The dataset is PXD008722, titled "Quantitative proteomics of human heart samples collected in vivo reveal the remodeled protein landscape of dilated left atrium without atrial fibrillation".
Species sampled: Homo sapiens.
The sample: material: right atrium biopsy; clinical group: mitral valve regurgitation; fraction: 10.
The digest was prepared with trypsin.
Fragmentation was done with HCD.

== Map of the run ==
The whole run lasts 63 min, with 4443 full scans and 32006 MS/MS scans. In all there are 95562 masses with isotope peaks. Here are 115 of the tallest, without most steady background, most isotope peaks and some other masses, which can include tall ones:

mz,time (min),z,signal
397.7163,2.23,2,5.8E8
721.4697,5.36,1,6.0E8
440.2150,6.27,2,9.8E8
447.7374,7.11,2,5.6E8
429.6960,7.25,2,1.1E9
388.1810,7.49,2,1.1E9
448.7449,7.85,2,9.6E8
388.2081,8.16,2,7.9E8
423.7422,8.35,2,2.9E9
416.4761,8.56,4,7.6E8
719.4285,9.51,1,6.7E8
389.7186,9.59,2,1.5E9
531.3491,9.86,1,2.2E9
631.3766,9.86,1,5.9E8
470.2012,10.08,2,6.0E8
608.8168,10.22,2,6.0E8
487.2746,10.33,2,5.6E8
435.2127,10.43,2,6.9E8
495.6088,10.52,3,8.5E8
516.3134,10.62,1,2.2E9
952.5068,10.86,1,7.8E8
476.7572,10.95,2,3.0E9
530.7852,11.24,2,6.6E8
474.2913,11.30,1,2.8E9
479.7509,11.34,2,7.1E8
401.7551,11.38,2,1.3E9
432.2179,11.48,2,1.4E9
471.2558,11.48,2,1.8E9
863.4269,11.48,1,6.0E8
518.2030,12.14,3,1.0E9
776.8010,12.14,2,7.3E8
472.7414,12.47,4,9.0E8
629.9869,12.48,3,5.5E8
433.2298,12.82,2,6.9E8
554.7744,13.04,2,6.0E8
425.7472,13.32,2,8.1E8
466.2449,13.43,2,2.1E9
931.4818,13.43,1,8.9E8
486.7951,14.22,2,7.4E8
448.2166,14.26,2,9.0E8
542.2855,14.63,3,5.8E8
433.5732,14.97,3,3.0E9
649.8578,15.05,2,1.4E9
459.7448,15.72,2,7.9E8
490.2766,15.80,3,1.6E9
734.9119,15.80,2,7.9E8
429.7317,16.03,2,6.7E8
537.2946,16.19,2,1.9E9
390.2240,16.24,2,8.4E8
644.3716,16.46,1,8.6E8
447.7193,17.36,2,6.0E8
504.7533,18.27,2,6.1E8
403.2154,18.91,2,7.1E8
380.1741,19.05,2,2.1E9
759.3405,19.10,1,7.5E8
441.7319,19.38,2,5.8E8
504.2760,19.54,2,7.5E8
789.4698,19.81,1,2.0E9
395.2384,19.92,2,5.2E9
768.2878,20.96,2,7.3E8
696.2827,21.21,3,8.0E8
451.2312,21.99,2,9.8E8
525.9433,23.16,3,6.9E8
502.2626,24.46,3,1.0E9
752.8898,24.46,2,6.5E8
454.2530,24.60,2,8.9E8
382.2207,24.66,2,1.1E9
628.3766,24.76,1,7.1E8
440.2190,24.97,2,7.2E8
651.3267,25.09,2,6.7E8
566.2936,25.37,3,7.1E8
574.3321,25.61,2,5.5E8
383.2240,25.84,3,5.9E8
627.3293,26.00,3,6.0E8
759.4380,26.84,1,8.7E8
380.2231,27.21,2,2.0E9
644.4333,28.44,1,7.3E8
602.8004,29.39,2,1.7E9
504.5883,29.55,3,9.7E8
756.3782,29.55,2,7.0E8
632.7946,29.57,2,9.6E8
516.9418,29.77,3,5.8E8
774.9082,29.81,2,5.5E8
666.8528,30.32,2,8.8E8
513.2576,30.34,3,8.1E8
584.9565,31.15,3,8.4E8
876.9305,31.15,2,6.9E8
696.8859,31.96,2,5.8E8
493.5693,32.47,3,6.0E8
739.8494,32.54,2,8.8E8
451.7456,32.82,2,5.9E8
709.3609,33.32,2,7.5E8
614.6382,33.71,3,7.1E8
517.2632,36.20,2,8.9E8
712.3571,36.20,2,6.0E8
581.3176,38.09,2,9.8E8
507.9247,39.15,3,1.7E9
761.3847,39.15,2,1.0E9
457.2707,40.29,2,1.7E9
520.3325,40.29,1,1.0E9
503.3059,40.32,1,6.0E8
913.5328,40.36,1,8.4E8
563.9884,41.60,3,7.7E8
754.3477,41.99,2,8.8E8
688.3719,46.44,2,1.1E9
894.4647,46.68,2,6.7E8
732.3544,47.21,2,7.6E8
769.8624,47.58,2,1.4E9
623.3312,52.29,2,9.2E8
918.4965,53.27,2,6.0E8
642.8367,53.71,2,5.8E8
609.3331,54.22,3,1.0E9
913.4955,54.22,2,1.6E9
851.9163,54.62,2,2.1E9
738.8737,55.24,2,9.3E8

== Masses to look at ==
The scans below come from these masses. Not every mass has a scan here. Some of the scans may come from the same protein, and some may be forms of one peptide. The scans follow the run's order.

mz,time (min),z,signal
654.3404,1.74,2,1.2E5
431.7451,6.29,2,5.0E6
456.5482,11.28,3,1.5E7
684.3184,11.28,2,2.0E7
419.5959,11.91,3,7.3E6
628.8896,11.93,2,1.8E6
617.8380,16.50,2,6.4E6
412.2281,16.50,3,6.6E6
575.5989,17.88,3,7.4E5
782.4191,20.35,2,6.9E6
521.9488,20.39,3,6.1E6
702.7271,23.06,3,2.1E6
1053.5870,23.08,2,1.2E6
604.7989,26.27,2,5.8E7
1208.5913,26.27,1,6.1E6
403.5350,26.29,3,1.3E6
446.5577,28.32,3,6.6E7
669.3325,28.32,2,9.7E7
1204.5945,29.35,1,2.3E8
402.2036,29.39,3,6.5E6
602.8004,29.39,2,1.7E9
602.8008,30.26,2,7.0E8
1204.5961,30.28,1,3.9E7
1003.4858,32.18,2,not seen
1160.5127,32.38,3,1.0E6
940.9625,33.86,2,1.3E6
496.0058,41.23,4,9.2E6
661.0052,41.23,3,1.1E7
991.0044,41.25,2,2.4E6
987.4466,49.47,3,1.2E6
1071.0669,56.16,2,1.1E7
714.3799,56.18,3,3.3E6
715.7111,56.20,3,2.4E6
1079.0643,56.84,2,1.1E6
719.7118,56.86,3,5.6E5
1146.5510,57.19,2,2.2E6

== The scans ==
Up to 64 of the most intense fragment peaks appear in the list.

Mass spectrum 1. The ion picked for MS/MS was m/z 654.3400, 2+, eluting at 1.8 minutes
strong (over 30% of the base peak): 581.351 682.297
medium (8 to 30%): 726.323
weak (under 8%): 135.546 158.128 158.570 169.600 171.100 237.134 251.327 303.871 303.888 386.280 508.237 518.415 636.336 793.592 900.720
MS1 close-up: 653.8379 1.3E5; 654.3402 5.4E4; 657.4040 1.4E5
Proposed sequence: none found

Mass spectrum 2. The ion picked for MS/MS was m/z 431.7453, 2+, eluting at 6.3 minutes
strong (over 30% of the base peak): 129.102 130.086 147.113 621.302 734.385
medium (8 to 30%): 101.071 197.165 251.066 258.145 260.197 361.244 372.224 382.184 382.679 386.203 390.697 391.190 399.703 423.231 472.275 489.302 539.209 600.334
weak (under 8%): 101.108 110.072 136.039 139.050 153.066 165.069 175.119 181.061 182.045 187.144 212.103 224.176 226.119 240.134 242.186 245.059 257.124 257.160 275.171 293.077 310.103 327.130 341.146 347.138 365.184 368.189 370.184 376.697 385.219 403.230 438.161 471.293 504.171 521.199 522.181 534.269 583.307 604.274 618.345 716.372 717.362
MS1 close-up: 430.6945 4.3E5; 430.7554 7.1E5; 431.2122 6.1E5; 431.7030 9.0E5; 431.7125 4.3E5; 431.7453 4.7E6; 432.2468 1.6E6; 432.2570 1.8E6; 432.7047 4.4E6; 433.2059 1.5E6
Proposed sequence: KLSMQQK
How sure: 0.99
From: 17S U2 SnRNP complex component HTATSF1 (HTATSF1, O43719)
Fragment ions:
147.113: y1
275.171: y2
403.230: y3
534.269: y4
621.302: y5
734.385: y6
242.186: b2
716.372: b6
129.102: y1-18
130.086: y1-17
257.160: y2-18
258.145: y2-17
385.219: y3-18
386.203: y3-17
604.274: y5-17
717.362: y6-17
224.176: b2-18
101.108: a1
423.231: precursor-17^2
347.138: SMQ internal
101.071: imm(Q)

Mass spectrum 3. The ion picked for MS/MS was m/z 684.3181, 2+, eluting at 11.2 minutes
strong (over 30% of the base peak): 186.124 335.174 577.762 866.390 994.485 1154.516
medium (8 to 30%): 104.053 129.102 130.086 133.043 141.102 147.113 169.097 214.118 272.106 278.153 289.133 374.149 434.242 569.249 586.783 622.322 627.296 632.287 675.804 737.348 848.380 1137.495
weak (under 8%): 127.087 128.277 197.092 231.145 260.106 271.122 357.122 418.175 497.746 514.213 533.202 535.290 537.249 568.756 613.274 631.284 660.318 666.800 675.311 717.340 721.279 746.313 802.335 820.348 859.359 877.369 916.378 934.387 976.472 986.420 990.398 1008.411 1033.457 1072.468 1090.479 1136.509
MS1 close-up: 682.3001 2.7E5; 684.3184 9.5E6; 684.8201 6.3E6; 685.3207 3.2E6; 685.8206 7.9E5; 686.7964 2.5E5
Proposed sequence: NVC[Carbamidomethyl]KEN[Deamidated]STVGMK
How sure: 0.99
From: Inactive ADP-ribosyltransferase ARH2 (ADPRHL1, Q8NDY3)
Fragment ions:
147.113: y1
278.153: y2
335.174: y3
434.242: y4
535.290: y5
622.322: y6
737.348: y7
866.390: y8
994.485: y9
497.746: y9^2
1154.516: y10
577.762: y10^2
627.296: y11^2
214.118: b2
374.149: b3
631.284: b5
746.313: b6
934.387: b8
1033.457: b9
1090.479: b10
129.102: y1-18
130.086: y1-17
848.380: y8-18
976.472: y9-18
1136.509: y10-18
1137.495: y10-17
568.756: y10-18^2
569.249: y10-17^2
197.092: b2-17
357.122: b3-17
613.274: b5-18
916.378: b8-18
1072.468: b10-18
186.124: a2
675.311: precursor-18^2
675.804: precursor-17^2
260.106: VC[Carbamidomethyl] internal
289.133: C[Carbamidomethyl]K internal
418.175: C[Carbamidomethyl]KE internal
533.202: C[Carbamidomethyl]KEN[Deamidated] internal
104.053: imm(M)
133.043: imm(C(cam))

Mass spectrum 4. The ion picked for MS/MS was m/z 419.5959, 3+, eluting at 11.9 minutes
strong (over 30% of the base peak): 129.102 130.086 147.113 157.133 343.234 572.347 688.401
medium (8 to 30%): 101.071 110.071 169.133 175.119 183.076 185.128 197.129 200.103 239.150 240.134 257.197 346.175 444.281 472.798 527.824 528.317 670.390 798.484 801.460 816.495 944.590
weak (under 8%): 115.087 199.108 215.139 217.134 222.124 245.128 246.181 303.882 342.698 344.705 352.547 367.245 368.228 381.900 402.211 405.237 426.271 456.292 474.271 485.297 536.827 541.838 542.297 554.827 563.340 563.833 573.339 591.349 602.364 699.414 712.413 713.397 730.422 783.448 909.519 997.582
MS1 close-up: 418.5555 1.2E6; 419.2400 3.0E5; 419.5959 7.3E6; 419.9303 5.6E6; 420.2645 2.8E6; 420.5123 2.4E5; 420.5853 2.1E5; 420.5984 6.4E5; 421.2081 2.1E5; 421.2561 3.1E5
Proposed sequence: LAQKKPFTPVK
How sure: 0.99
From: Phenylalanine--tRNA ligase alpha subunit (FARSA, Q9Y285)
Fragment ions:
147.113: y1
246.181: y2
343.234: y3
444.281: y4
591.349: y5
688.401: y6
344.705: y6^2
816.495: y7
944.590: y8
472.798: y8^2
536.827: y9^2
572.347: y10^2
381.900: y10^3
185.128: b2
129.102: y1-18
130.086: y1-17
426.271: y4-18
573.339: y5-18
670.390: y6-18
798.484: y7-18
527.824: y9-18^2
528.317: y9-17^2
563.340: y10-18^2
563.833: y10-17^2
157.133: a2
169.133: PV-28 internal
197.129: PV internal
199.108: TP internal
200.103: AQ internal
217.134: PF-28 internal
245.128: PF internal
257.197: KK internal
346.175: PFT internal
456.292: AQKK internal
474.271: KPFT internal
542.297: PFTPV internal
101.071: imm(Q)

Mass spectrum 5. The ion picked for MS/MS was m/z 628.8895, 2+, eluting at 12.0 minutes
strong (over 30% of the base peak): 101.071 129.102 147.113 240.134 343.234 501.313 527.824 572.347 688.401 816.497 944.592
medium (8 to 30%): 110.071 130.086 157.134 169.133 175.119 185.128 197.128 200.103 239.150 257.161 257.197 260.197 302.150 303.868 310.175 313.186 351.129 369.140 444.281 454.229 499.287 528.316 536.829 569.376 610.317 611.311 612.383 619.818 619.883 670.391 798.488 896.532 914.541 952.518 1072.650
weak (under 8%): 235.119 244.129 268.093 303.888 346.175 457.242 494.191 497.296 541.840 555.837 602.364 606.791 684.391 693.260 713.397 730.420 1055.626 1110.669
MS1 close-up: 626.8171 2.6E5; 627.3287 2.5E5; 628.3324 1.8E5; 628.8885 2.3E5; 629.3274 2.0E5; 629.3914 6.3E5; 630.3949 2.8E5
Same neutral mass as scan 4, in a different charge state and at about the same time. Recurring here: that scan's y1, y3, y4, y6, y7, y8, y9^2 and y10^2.
Proposed sequence: LAQKKPFTPVK
How sure: 0.99
From: Phenylalanine--tRNA ligase alpha subunit (FARSA, Q9Y285)
Fragment ions:
147.113: y1
343.234: y3
444.281: y4
688.401: y6
816.497: y7
944.592: y8
1072.650: y9
536.829: y9^2
572.347: y10^2
185.128: b2
313.186: b3
569.376: b5
914.541: b8
1110.669: b10
555.837: b10^2
129.102: y1-18
130.086: y1-17
670.391: y6-18
798.488: y7-18
1055.626: y9-17
527.824: y9-18^2
528.316: y9-17^2
896.532: b8-18
497.296: b9-18^2
157.134: a2
619.883: precursor-18^2
169.133: PV-28 internal
197.128: PV internal
200.103: AQ internal
257.161: QK internal
257.197: KK internal
346.175: PFT internal
101.071: imm(Q)

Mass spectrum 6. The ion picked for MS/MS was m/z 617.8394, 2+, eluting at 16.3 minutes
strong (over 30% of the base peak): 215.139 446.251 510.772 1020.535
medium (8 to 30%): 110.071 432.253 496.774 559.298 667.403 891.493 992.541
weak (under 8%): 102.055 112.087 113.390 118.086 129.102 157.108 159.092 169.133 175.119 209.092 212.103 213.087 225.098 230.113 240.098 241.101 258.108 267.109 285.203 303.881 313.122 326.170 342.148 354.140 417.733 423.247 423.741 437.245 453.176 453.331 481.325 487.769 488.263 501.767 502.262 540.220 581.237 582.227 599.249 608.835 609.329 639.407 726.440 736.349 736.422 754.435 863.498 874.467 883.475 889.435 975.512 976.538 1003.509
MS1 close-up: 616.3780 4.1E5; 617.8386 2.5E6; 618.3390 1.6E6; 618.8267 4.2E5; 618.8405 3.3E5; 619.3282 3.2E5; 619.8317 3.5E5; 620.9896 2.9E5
Proposed sequence: RKPVWSHEPV
How sure: 0.99
From: Enoyl-CoA hydratase domain-containing protein 3, mitochondrial (ECHDC3, Q96DC8)
Fragment ions:
118.086: y1
215.139: y2
285.203: b2
481.325: b4
667.403: b5
754.435: b6
891.493: b7
446.251: b7^2
1020.535: b8
510.772: b8^2
559.298: b9^2
326.170: y3-18
736.422: b6-18
874.467: b7-17
437.245: b7-18^2
1003.509: b8-17
501.767: b8-18^2
502.262: b8-17^2
453.331: a4
639.407: a5
726.440: a6
863.498: a7
992.541: a8
608.835: precursor-18^2
609.329: precursor-17^2
225.098: SH internal
267.109: HE internal
354.140: SHE internal
540.220: WSHE internal
102.055: imm(E)
110.071: imm(H)
112.087: imm(R-17)
159.092: imm(W)

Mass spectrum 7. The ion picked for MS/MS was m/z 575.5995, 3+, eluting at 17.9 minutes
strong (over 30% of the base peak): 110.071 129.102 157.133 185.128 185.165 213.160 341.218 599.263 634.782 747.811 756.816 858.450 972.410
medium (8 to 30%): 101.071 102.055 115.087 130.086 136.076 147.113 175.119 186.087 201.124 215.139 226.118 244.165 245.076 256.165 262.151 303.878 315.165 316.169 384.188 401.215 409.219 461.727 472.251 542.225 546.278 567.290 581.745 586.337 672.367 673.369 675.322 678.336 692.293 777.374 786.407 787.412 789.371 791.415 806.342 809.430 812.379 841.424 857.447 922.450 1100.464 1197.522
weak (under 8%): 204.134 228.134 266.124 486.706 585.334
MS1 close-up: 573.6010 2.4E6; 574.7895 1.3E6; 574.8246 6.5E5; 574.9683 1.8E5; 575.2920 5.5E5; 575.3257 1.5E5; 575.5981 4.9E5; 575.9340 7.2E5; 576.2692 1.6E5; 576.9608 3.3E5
Proposed sequence: LVEDAPQC[Carbamidomethyl]HEHFSR
How sure: 0.99
From: Carnosine synthase 1 (CARNS1, A5YM72)
Fragment ions:
175.119: y1
262.151: y2
409.219: y3
546.278: y4
675.322: y5
812.379: y6
972.410: y7
486.706: y7^2
1100.464: y8
1197.522: y9
599.263: y9^2
634.782: y10^2
692.293: y11^2
756.816: y12^2
213.160: b2
542.225: y8-17^2
747.811: y12-18^2
581.745: b10-17^2
185.165: a2
226.118: PQ internal
245.076: ED internal
101.071: imm(Q)
102.055: imm(E)
110.071: imm(H)

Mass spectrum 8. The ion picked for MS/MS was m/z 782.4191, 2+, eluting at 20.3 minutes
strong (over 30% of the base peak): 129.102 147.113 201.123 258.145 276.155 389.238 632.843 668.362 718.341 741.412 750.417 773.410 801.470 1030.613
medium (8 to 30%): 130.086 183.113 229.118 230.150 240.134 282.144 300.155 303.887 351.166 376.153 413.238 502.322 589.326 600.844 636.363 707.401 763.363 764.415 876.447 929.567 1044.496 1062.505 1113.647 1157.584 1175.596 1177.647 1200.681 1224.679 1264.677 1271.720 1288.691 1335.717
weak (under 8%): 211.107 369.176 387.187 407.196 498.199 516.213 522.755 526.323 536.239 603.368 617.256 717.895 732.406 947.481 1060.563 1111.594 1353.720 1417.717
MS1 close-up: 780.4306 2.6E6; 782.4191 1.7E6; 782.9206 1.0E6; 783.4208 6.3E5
Proposed sequence: Q[Deamidated]VASM[Oxidation]TKPTTIIEK
How sure: 0.99
From: Fatty acid-binding protein, heart (FABP3, P05413)
Fragment ions:
147.113: y1
276.155: y2
389.238: y3
502.322: y4
603.368: y5
801.470: y7
929.567: y8
1030.613: y9
1177.647: y10
589.326: y10^2
1264.677: y11
632.843: y11^2
1335.717: y12
668.362: y12^2
717.895: y13^2
229.118: b2
300.155: b3
387.187: b4
763.363: b7
1062.505: b10
1175.596: b11
1288.691: b12
1417.717: b13
129.102: y1-18
130.086: y1-17
258.145: y2-18
1113.647: y10-64
1200.681: y11-64
600.844: y11-64^2
1271.720: y12-64
636.363: y12-64^2
211.107: b2-18
282.144: b3-18
369.176: b4-18
516.213: b5-18
617.256: b6-18
1044.496: b10-18
522.755: b10-18^2
1111.594: b11-64
1157.584: b11-18
1224.679: b12-64
1353.720: b13-64
201.123: a2
750.417: precursor-64^2
773.410: precursor-18^2
230.150: TK internal
413.238: PTTI internal
526.323: PTTII internal

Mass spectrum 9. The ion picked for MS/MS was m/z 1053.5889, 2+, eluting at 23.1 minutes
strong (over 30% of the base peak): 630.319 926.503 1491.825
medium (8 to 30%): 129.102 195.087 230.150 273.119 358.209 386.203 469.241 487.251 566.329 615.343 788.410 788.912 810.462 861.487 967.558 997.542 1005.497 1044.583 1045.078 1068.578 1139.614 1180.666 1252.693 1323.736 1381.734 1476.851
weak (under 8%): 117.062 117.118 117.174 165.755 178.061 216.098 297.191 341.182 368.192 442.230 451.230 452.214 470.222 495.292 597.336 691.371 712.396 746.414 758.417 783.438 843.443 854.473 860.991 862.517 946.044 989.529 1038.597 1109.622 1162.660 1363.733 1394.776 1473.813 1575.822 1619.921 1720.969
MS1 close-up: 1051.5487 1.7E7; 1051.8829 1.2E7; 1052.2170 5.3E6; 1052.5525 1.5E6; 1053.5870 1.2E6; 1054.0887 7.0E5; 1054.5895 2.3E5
Proposed sequence: TNGLTKPAALAAAPAKPGGAGGSK
How sure: 0.99
From: Cullin-4A (CUL4A, Q13619)
Fragment ions:
630.319: y8
758.417: y9
926.503: y11
997.542: y12
1068.578: y13
1139.614: y14
1252.693: y15
1323.736: y16
1394.776: y17
1491.825: y18
746.414: y18^2
1619.921: y19
810.462: y19^2
1720.969: y20
860.991: y20^2
946.044: y22^2
216.098: b2
273.119: b3
386.203: b4
487.251: b5
615.343: b6
712.396: b7
783.438: b8
854.473: b9
967.558: b10
1038.597: b11
1109.622: b12
1180.666: b13
1476.851: b16
129.102: y1-18
1473.813: y18-18
368.192: b4-18
469.241: b5-18
470.222: b5-17
597.336: b6-18
1162.660: b13-18
358.209: a4
1044.583: precursor-18^2
1045.078: precursor-17^2
230.150: TK internal
297.191: KPA internal
495.292: PAALAA internal
861.487: y20^2 iso1

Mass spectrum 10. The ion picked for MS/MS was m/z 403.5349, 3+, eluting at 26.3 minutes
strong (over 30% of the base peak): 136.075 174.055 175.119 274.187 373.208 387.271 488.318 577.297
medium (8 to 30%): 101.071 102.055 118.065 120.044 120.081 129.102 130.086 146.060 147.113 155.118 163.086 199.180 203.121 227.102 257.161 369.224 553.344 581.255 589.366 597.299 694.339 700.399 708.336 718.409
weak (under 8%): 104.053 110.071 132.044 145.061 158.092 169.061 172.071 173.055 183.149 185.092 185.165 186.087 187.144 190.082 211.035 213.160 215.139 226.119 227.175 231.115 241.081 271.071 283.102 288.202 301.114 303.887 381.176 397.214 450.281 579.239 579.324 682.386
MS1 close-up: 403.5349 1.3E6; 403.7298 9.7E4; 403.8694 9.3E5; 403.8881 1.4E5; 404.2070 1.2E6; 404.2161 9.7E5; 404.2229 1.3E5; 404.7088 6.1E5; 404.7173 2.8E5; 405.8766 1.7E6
Proposed sequence: W[Trp->Kynurenin]DGQETTLVR
How sure: 0.90
From: Fatty acid-binding protein, heart (FABP3, P05413)
Fragment ions:
175.119: y1
274.187: y2
387.271: y3
488.318: y4
589.366: y5
718.409: y6
158.092: y1-17
257.161: y2-17
700.399: y6-18
163.086: a1
301.114: DGQ internal
101.071: imm(Q)
102.055: imm(E)

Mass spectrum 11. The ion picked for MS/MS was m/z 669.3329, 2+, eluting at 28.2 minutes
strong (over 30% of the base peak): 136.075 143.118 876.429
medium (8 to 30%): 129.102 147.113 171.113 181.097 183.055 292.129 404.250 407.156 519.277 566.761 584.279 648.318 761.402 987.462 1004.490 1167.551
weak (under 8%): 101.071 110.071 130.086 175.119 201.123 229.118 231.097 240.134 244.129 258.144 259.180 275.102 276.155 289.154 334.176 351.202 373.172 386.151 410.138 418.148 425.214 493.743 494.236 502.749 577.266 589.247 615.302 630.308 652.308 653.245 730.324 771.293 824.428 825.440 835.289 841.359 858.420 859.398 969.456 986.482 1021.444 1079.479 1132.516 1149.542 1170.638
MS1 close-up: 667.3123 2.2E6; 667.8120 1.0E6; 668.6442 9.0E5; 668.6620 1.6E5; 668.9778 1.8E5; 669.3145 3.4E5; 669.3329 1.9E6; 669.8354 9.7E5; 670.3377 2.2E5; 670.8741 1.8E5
Proposed sequence: GLYQDLEDKEK
How sure: 0.99
From: Inactive ADP-ribosyltransferase ARH2 (ADPRHL1, Q8NDY3)
Fragment ions:
147.113: y1
276.155: y2
404.250: y3
519.277: y4
648.318: y5
761.402: y6
876.429: y7
1004.490: y8
502.749: y8^2
1167.551: y9
584.279: y9^2
171.113: b2
334.176: b3
577.266: b5
129.102: y1-18
130.086: y1-17
258.144: y2-18
630.308: y5-18
858.420: y7-18
859.398: y7-17
986.482: y8-18
987.462: y8-17
493.743: y8-18^2
494.236: y8-17^2
1149.542: y9-18
143.118: a2
201.123: DL-28 internal
229.118: DL internal
244.129: DK internal
292.129: YQ internal
373.172: EDK internal
407.156: YQD internal
101.071: imm(Q)
136.075: imm(Y)

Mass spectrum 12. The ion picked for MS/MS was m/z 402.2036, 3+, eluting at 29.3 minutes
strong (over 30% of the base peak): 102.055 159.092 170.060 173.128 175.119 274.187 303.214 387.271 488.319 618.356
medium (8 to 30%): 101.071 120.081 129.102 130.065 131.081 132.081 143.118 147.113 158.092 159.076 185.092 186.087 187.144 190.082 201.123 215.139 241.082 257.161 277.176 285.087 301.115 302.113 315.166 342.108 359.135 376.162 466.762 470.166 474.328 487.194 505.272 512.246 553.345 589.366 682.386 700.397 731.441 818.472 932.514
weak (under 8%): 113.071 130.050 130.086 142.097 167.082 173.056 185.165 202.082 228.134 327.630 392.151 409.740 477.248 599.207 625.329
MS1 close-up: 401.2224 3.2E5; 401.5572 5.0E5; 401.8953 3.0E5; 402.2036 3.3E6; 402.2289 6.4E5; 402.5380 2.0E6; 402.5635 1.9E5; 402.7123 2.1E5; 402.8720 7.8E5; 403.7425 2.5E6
Relative to scan 10, this peptide measures about 3.99 Da lighter. Recurring here: that scan's y1, y2, y3, y4 and y5.
Proposed sequence: WDGQETTLVR
How sure: 0.99
From: Fatty acid-binding protein, heart (FABP3, P05413)
Fragment ions:
175.119: y1
274.187: y2
387.271: y3
488.319: y4
589.366: y5
302.113: b2
359.135: b3
487.194: b4
158.092: y1-17
257.161: y2-17
700.397: y6-18
470.166: b4-17
599.207: b5-17
301.115: DGQ internal
101.071: imm(Q)
102.055: imm(E)
159.092: imm(W)

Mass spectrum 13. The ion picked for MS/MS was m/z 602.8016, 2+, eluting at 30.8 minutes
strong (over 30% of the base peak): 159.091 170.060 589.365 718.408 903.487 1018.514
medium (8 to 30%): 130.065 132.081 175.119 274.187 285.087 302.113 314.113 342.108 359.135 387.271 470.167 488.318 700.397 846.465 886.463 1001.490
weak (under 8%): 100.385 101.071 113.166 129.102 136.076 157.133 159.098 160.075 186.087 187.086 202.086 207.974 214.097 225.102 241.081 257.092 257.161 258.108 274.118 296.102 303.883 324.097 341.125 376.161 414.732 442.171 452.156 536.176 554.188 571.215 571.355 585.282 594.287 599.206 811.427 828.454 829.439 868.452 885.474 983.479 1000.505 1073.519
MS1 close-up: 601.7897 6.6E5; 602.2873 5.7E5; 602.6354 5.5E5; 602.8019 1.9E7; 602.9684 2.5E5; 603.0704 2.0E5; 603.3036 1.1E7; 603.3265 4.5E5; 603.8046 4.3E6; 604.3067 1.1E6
Same neutral mass as scan 12, in a different charge state. Recurring here: that scan's b2, b3, y1, y2, y3, y4 and y5.
Proposed sequence: WDGQETTLVR
How sure: 0.99
From: Fatty acid-binding protein, heart (FABP3, P05413)
Fragment ions:
175.119: y1
274.187: y2
387.271: y3
488.318: y4
589.365: y5
718.408: y6
846.465: y7
903.487: y8
1018.514: y9
302.113: b2
359.135: b3
257.161: y2-17
571.355: y5-18
700.397: y6-18
828.454: y7-18
829.439: y7-17
414.732: y7-18^2
885.474: y8-18
886.463: y8-17
1000.505: y9-18
1001.490: y9-17
341.125: b3-18
470.167: b4-17
599.206: b5-17
274.118: a2
594.287: precursor-17^2
186.087: GQ internal
258.108: QE internal
101.071: imm(Q)
159.091: imm(W)

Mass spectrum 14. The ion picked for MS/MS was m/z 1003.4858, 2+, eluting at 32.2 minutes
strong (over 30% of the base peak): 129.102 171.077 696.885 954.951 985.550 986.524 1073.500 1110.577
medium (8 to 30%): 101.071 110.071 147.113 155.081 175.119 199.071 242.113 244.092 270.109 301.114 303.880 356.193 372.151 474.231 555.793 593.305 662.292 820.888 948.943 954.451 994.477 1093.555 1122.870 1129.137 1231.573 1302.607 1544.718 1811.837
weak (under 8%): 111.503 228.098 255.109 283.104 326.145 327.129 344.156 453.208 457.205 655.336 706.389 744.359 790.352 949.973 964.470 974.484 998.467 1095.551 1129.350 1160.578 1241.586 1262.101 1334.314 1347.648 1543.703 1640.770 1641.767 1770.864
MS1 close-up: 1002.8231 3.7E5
Proposed sequence: no reliable match

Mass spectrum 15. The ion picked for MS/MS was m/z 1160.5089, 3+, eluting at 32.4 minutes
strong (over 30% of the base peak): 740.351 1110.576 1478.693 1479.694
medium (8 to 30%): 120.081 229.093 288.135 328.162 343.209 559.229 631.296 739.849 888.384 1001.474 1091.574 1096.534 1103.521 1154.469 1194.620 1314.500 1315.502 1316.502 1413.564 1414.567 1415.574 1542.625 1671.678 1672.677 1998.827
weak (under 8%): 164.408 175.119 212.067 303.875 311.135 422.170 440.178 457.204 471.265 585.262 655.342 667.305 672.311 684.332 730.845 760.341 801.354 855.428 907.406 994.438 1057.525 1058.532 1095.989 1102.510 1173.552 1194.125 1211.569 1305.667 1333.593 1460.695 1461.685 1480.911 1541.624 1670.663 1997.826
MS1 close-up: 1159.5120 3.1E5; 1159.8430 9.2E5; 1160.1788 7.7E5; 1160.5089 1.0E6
Proposed sequence: not identified

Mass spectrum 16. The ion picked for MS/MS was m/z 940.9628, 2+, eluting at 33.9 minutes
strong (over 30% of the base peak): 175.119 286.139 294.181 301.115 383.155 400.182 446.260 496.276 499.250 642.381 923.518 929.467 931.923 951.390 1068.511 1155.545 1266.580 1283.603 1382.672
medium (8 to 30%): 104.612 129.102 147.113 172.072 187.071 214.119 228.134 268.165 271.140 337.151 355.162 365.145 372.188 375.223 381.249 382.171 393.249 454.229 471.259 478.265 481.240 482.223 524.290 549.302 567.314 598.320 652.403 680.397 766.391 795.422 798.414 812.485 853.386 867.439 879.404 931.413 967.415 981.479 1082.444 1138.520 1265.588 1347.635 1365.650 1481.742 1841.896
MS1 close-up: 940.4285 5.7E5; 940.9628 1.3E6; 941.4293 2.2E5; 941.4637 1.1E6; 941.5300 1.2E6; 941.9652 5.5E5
Proposed sequence: VNGEVVQSSNTNQMVFK
How sure: 0.98
From: Oxaloacetate tautomerase FAHD2B, mitochondrial (FAHD2B, Q6P2I3)
Fragment ions:
147.113: y1
294.181: y2
393.249: y3
524.290: y4
766.391: y6
867.439: y7
981.479: y8
1068.511: y9
1155.545: y10
1283.603: y11
1382.672: y12
1481.742: y13
214.119: b2
271.140: b3
400.182: b4
499.250: b5
598.320: b6
129.102: y1-18
1138.520: y10-17
1265.588: y11-18
1266.580: y11-17
1365.650: y12-17
382.171: b4-18
383.155: b4-17
481.240: b5-18
482.223: b5-17
372.188: a4
471.259: a5
172.072: NG internal
187.071: GE internal
228.134: VQ internal
286.139: GEV internal
301.115: NGE internal

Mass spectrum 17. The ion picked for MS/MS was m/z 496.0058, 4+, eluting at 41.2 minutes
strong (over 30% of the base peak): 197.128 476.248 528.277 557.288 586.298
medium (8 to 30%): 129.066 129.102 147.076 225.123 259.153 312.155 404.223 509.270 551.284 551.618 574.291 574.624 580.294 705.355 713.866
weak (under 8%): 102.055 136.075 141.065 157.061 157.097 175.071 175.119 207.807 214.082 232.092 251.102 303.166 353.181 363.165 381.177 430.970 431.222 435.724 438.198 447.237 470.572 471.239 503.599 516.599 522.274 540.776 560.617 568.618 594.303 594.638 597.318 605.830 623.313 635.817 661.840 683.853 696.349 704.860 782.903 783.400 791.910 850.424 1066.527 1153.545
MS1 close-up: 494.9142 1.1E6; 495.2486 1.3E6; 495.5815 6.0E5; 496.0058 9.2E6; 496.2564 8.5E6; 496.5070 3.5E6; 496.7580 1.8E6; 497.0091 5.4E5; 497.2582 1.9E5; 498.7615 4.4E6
Proposed sequence: [Gln->pyro-Glu]-QLSSGVSEIRHTADRWR
How sure: 0.99
From: Heat shock protein beta-1 (HSPB1, P04792)
Fragment ions:
175.119: y1
259.153: y3^2
471.239: y7^2
605.830: y9^2
404.223: y9^3
447.237: y10^3
713.866: y11^2
476.248: y11^3
509.270: y12^3
791.910: y13^2
528.277: y13^3
557.288: y14^3
586.298: y15^3
225.123: b2
312.155: b3
540.776: y8-17^2
597.318: y9-17^2
661.840: y10-17^2
704.860: y11-18^2
705.355: y11-17^2
782.903: y13-18^2
783.400: y13-17^2
381.177: b4-18
438.198: b5-18
580.294: b11-18^2
197.128: a2
129.102: GV-28 internal
147.076: SS-28 internal
157.061: SS-18 internal
157.097: GV internal
175.071: SS internal
214.082: SSG-18 internal
232.092: SSG internal
102.055: imm(E)

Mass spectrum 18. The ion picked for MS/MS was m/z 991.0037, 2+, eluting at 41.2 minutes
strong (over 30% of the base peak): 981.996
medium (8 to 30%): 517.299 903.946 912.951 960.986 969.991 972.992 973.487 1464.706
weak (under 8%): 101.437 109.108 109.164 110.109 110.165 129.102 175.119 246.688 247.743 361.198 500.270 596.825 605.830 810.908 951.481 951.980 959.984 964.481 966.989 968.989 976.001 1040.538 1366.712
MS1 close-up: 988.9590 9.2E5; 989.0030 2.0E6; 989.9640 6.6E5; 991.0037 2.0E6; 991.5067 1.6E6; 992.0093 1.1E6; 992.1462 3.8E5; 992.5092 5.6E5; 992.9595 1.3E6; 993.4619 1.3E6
Proposed sequence: [Gln->pyro-Glu]-QLSSGVSEIRHTADRWR
How sure: 0.90
From: Heat shock protein beta-1 (HSPB1, P04792)
Fragment ions:
175.119: y1
361.198: y2
517.299: y3
605.830: y9^2
1040.538: b10
1464.706: b14
810.908: b15^2
903.946: b16^2
500.270: y3-17
596.825: y9-18^2
981.996: precursor-18^2

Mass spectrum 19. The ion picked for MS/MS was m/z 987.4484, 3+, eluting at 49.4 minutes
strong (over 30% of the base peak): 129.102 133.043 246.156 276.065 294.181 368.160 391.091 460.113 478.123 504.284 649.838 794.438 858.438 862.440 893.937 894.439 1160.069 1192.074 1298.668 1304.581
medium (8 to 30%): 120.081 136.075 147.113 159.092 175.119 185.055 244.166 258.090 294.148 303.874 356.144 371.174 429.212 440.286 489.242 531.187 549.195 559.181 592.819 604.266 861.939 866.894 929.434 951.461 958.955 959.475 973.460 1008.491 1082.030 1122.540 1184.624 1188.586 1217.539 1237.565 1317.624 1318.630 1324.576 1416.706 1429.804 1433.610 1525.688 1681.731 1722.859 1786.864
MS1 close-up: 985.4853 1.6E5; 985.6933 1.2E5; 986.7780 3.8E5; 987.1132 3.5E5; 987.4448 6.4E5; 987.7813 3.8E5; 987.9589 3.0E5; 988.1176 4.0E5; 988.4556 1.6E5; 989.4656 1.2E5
Proposed sequence: C[Carbamidomethyl]DDSVGYFVEPC[Carbamidomethyl]IVESKDPQEPIM[Oxidation]K via the M+2 peak
How sure: 0.98
From: Delta-1-pyrroline-5-carboxylate dehydrogenase, mitochondrial (ALDH4A1, P30038)
Fragment ions:
147.113: y1
294.148: y2
504.284: y4
858.438: y7
973.460: y8
1188.586: y10
1317.624: y11
1416.706: y12
1786.864: y15
893.937: y15^2
276.065: b2
391.091: b3
478.123: b4
129.102: y1-18
440.286: y4-64
794.438: y7-64
1722.859: y15-64
861.939: y15-64^2
460.113: b4-18
559.181: b5-18
1324.576: b23-17^2
133.043: a1
368.160: GYF internal
371.174: PC[Carbamidomethyl]I internal
120.081: imm(F)
136.075: imm(Y)
862.440: y15-64^2 iso1
894.439: y15^2 iso1
1318.630: y11 iso1

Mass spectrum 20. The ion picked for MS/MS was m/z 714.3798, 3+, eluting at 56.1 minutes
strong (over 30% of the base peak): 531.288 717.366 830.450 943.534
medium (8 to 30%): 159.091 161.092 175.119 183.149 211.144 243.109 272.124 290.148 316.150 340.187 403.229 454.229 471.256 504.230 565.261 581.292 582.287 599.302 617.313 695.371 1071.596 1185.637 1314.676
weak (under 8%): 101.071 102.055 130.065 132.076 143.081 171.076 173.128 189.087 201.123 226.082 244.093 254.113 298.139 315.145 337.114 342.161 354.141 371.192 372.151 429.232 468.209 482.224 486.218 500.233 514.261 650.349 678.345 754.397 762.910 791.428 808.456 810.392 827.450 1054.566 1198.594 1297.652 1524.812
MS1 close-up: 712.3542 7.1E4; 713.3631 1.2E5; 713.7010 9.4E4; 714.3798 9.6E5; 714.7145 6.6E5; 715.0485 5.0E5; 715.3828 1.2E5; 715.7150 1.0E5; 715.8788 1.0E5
Proposed sequence: TSTVDLPIENQLLWQIDR
How sure: 0.99
From: Heat shock 70 kDa protein 4 (HSPA4, P34932)
Fragment ions:
175.119: y1
290.148: y2
403.229: y3
531.288: y4
717.366: y5
830.450: y6
943.534: y7
1071.596: y8
1185.637: y9
1314.676: y10
1524.812: y12
762.910: y12^2
189.087: b2
504.230: b5
617.313: b6
827.450: b8
1198.594: b11
514.261: y4-17
1054.566: y8-17
1297.652: y10-17
754.397: y12-17^2
171.076: b2-18
272.124: b3-18
371.192: b4-18
486.218: b5-18
599.302: b6-18
161.092: a2
173.128: TV-28 internal
183.149: LP-28 internal
201.123: TV internal
211.144: LP internal
226.082: EN-18 internal
243.109: NQ internal
244.093: EN internal
298.139: TVD-18 internal
315.145: WQ internal
316.150: TVD internal
340.187: PIE internal
354.141: ENQ-18 internal
372.151: ENQ internal
429.232: TVDL internal
454.229: PIEN internal
582.287: PIENQ internal
695.371: PIENQL internal
101.071: imm(Q)
102.055: imm(E)
159.091: imm(W)

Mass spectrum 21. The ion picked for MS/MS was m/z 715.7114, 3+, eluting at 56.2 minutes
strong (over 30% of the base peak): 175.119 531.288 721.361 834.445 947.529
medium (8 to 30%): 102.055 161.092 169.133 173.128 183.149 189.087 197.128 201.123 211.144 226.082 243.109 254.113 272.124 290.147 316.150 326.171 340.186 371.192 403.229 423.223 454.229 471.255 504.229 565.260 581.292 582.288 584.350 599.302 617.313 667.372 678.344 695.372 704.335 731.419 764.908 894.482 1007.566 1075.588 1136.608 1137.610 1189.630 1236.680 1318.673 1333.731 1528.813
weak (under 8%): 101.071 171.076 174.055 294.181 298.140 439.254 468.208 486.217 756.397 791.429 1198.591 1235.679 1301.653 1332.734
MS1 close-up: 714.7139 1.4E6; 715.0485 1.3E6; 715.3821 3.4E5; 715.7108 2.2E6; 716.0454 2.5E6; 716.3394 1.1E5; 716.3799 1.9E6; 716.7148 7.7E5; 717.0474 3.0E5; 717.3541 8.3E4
Relative to scan 20, this peptide measures about 3.99 Da heavier. The peaks in common include scan 20's b2, b5, b6, b11, y1, y2, y3 and y4. Shifted by that mass: scan 20's y5 to 721.361, y6 to 834.445, y7 to 947.529, y8 to 1075.588, y9 to 1189.630.
Proposed sequence: TSTVDLPIENQLLW[Trp->Kynurenin]QIDR
How sure: 0.90
From: Heat shock 70 kDa protein 4 (HSPA4, P34932)
Fragment ions:
175.119: y1
290.147: y2
403.229: y3
531.288: y4
721.361: y5
834.445: y6
947.529: y7
1075.588: y8
1189.630: y9
1318.673: y10
1528.813: y12
764.908: y12^2
189.087: b2
504.229: b5
617.313: b6
1198.591: b11
704.335: y5-17
1301.653: y10-17
756.397: y12-17^2
171.076: b2-18
272.124: b3-18
371.192: b4-18
486.217: b5-18
599.302: b6-18
161.092: a2
173.128: TV-28 internal
183.149: LP-28 internal
201.123: TV internal
211.144: LP internal
243.109: NQ internal
298.140: TVD-18 internal
316.150: TVD internal
326.171: DLP internal
340.186: PIE internal
439.254: DLPI internal
454.229: PIEN internal
582.288: PIENQ internal
695.372: PIENQL internal
101.071: imm(Q)
102.055: imm(E)

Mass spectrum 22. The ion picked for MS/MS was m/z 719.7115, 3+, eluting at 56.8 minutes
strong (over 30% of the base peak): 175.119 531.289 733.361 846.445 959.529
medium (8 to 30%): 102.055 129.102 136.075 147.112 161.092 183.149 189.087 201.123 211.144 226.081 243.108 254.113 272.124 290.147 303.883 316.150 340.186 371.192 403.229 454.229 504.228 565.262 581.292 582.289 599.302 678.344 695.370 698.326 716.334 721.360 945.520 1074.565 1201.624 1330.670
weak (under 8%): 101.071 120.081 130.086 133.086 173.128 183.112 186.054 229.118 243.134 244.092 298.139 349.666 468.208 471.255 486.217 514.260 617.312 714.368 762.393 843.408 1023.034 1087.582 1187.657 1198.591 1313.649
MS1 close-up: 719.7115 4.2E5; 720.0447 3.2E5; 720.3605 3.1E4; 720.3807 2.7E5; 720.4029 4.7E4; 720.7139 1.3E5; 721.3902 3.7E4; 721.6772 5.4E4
Compared with scan 20, the neutral mass is about 16.00 Da heavier. Shared peaks include that scan's b2, b5, b6, b11, y1, y2, y3 and y4. Shifted by that mass: that scan's y5 to 733.361, y6 to 846.445, y7 to 959.529, y8 to 1087.582, y9 to 1201.624.
Proposed sequence: TSTVDLPIENQLLW[Oxidation]QIDR
How sure: 0.90
From: Heat shock 70 kDa protein 4 (HSPA4, P34932)
Fragment ions:
175.119: y1
290.147: y2
403.229: y3
531.289: y4
733.361: y5
846.445: y6
959.529: y7
1087.582: y8
1201.624: y9
1330.670: y10
189.087: b2
504.228: b5
617.312: b6
714.368: b7
1198.591: b11
514.260: y4-17
716.334: y5-17
1313.649: y10-17
762.393: y12-17^2
272.124: b3-18
371.192: b4-18
486.217: b5-18
599.302: b6-18
161.092: a2
173.128: TV-28 internal
183.112: TV-18 internal
183.149: LP-28 internal
201.123: TV internal
211.144: LP internal
226.081: EN-18 internal
229.118: DL internal
243.108: NQ internal
243.134: IE internal
244.092: EN internal
298.139: TVD-18 internal
316.150: TVD internal
340.186: PIE internal
454.229: PIEN internal
582.289: PIENQ internal
695.370: PIENQL internal
101.071: imm(Q)
102.055: imm(E)

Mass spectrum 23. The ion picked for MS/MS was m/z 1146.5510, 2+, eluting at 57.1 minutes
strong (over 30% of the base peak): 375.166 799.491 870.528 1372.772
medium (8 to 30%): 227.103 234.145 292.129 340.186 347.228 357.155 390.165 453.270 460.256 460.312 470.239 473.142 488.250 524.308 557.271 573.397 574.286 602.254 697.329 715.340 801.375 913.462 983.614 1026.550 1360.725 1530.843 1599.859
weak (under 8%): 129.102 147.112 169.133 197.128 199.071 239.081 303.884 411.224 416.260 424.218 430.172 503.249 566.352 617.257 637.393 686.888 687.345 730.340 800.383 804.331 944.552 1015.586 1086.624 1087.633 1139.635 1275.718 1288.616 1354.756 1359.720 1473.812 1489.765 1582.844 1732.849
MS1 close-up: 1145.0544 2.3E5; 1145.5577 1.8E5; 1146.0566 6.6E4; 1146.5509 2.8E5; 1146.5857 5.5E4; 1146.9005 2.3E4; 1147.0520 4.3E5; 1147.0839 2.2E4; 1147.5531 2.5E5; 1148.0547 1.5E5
Proposed sequence: unknown

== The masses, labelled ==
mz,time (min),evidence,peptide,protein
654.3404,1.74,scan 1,unknown,-
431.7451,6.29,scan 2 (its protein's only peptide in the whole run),KLSMQQK,HTATSF1 (rests on one peptide)
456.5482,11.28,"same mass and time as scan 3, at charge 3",NVC[Carbamidomethyl]KEN[Deamidated]STVGMK,ADPRHL1
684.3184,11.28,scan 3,NVC[Carbamidomethyl]KEN[Deamidated]STVGMK,ADPRHL1
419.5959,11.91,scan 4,LAQKKPFTPVK,FARSA
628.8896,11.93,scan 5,LAQKKPFTPVK,FARSA
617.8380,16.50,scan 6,RKPVWSHEPV,ECHDC3
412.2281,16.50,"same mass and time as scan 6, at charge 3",RKPVWSHEPV,ECHDC3
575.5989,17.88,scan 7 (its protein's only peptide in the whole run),LVEDAPQC[Carbamidomethyl]HEHFSR,CARNS1 (rests on one peptide)
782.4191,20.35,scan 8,Q[Deamidated]VASM[Oxidation]TKPTTIIEK,FABP3
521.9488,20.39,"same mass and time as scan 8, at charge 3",Q[Deamidated]VASM[Oxidation]TKPTTIIEK,FABP3
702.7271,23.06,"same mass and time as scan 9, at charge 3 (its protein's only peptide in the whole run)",TNGLTKPAALAAAPAKPGGAGGSK,CUL4A (rests on one peptide)
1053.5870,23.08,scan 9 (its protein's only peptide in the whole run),TNGLTKPAALAAAPAKPGGAGGSK,CUL4A (rests on one peptide)
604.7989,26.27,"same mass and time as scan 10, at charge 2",W[Trp->Kynurenin]DGQETTLVR,FABP3
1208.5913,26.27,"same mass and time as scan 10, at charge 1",W[Trp->Kynurenin]DGQETTLVR,FABP3
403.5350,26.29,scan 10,W[Trp->Kynurenin]DGQETTLVR,FABP3
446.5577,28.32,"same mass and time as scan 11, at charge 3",GLYQDLEDKEK,ADPRHL1
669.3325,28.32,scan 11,GLYQDLEDKEK,ADPRHL1
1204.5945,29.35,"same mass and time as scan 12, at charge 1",WDGQETTLVR,FABP3
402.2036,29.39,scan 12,WDGQETTLVR,FABP3
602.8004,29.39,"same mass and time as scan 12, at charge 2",WDGQETTLVR,FABP3
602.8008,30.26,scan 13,WDGQETTLVR,FABP3
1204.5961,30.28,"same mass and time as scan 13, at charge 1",WDGQETTLVR,FABP3
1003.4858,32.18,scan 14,unknown,-
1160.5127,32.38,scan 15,unknown,-
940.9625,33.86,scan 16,VNGEVVQSSNTNQMVFK,FAHD2B
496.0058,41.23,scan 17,[Gln->pyro-Glu]-QLSSGVSEIRHTADRWR,HSPB1
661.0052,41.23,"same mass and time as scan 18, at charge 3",[Gln->pyro-Glu]-QLSSGVSEIRHTADRWR,HSPB1
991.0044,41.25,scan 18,[Gln->pyro-Glu]-QLSSGVSEIRHTADRWR,HSPB1
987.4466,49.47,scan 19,C[Carbamidomethyl]DDSVGYFVEPC[Carbamidomethyl]IVESKDPQEPIM[Oxidation]K via the M+2 peak,ALDH4A1
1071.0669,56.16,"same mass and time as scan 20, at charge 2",TSTVDLPIENQLLWQIDR,HSPA4
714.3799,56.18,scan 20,TSTVDLPIENQLLWQIDR,HSPA4
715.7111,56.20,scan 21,TSTVDLPIENQLLW[Trp->Kynurenin]QIDR,HSPA4
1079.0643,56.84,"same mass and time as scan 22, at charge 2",TSTVDLPIENQLLW[Oxidation]QIDR,HSPA4
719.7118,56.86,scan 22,TSTVDLPIENQLLW[Oxidation]QIDR,HSPA4
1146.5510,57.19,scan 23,unknown,-

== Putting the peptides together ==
- Scans 3 and 11: 2 peptides of Inactive ADP-ribosyltransferase ARH2 (ADPRHL1, Q8NDY3). These scans cover residues 21-32 and 328-338 of its 354 residues.
- Scans 8, 10, 12 and 13: 2 peptides of Fatty acid-binding protein, heart (FABP3, P05413). These scans cover residues 32-45 and 98-107 of its 133 residues.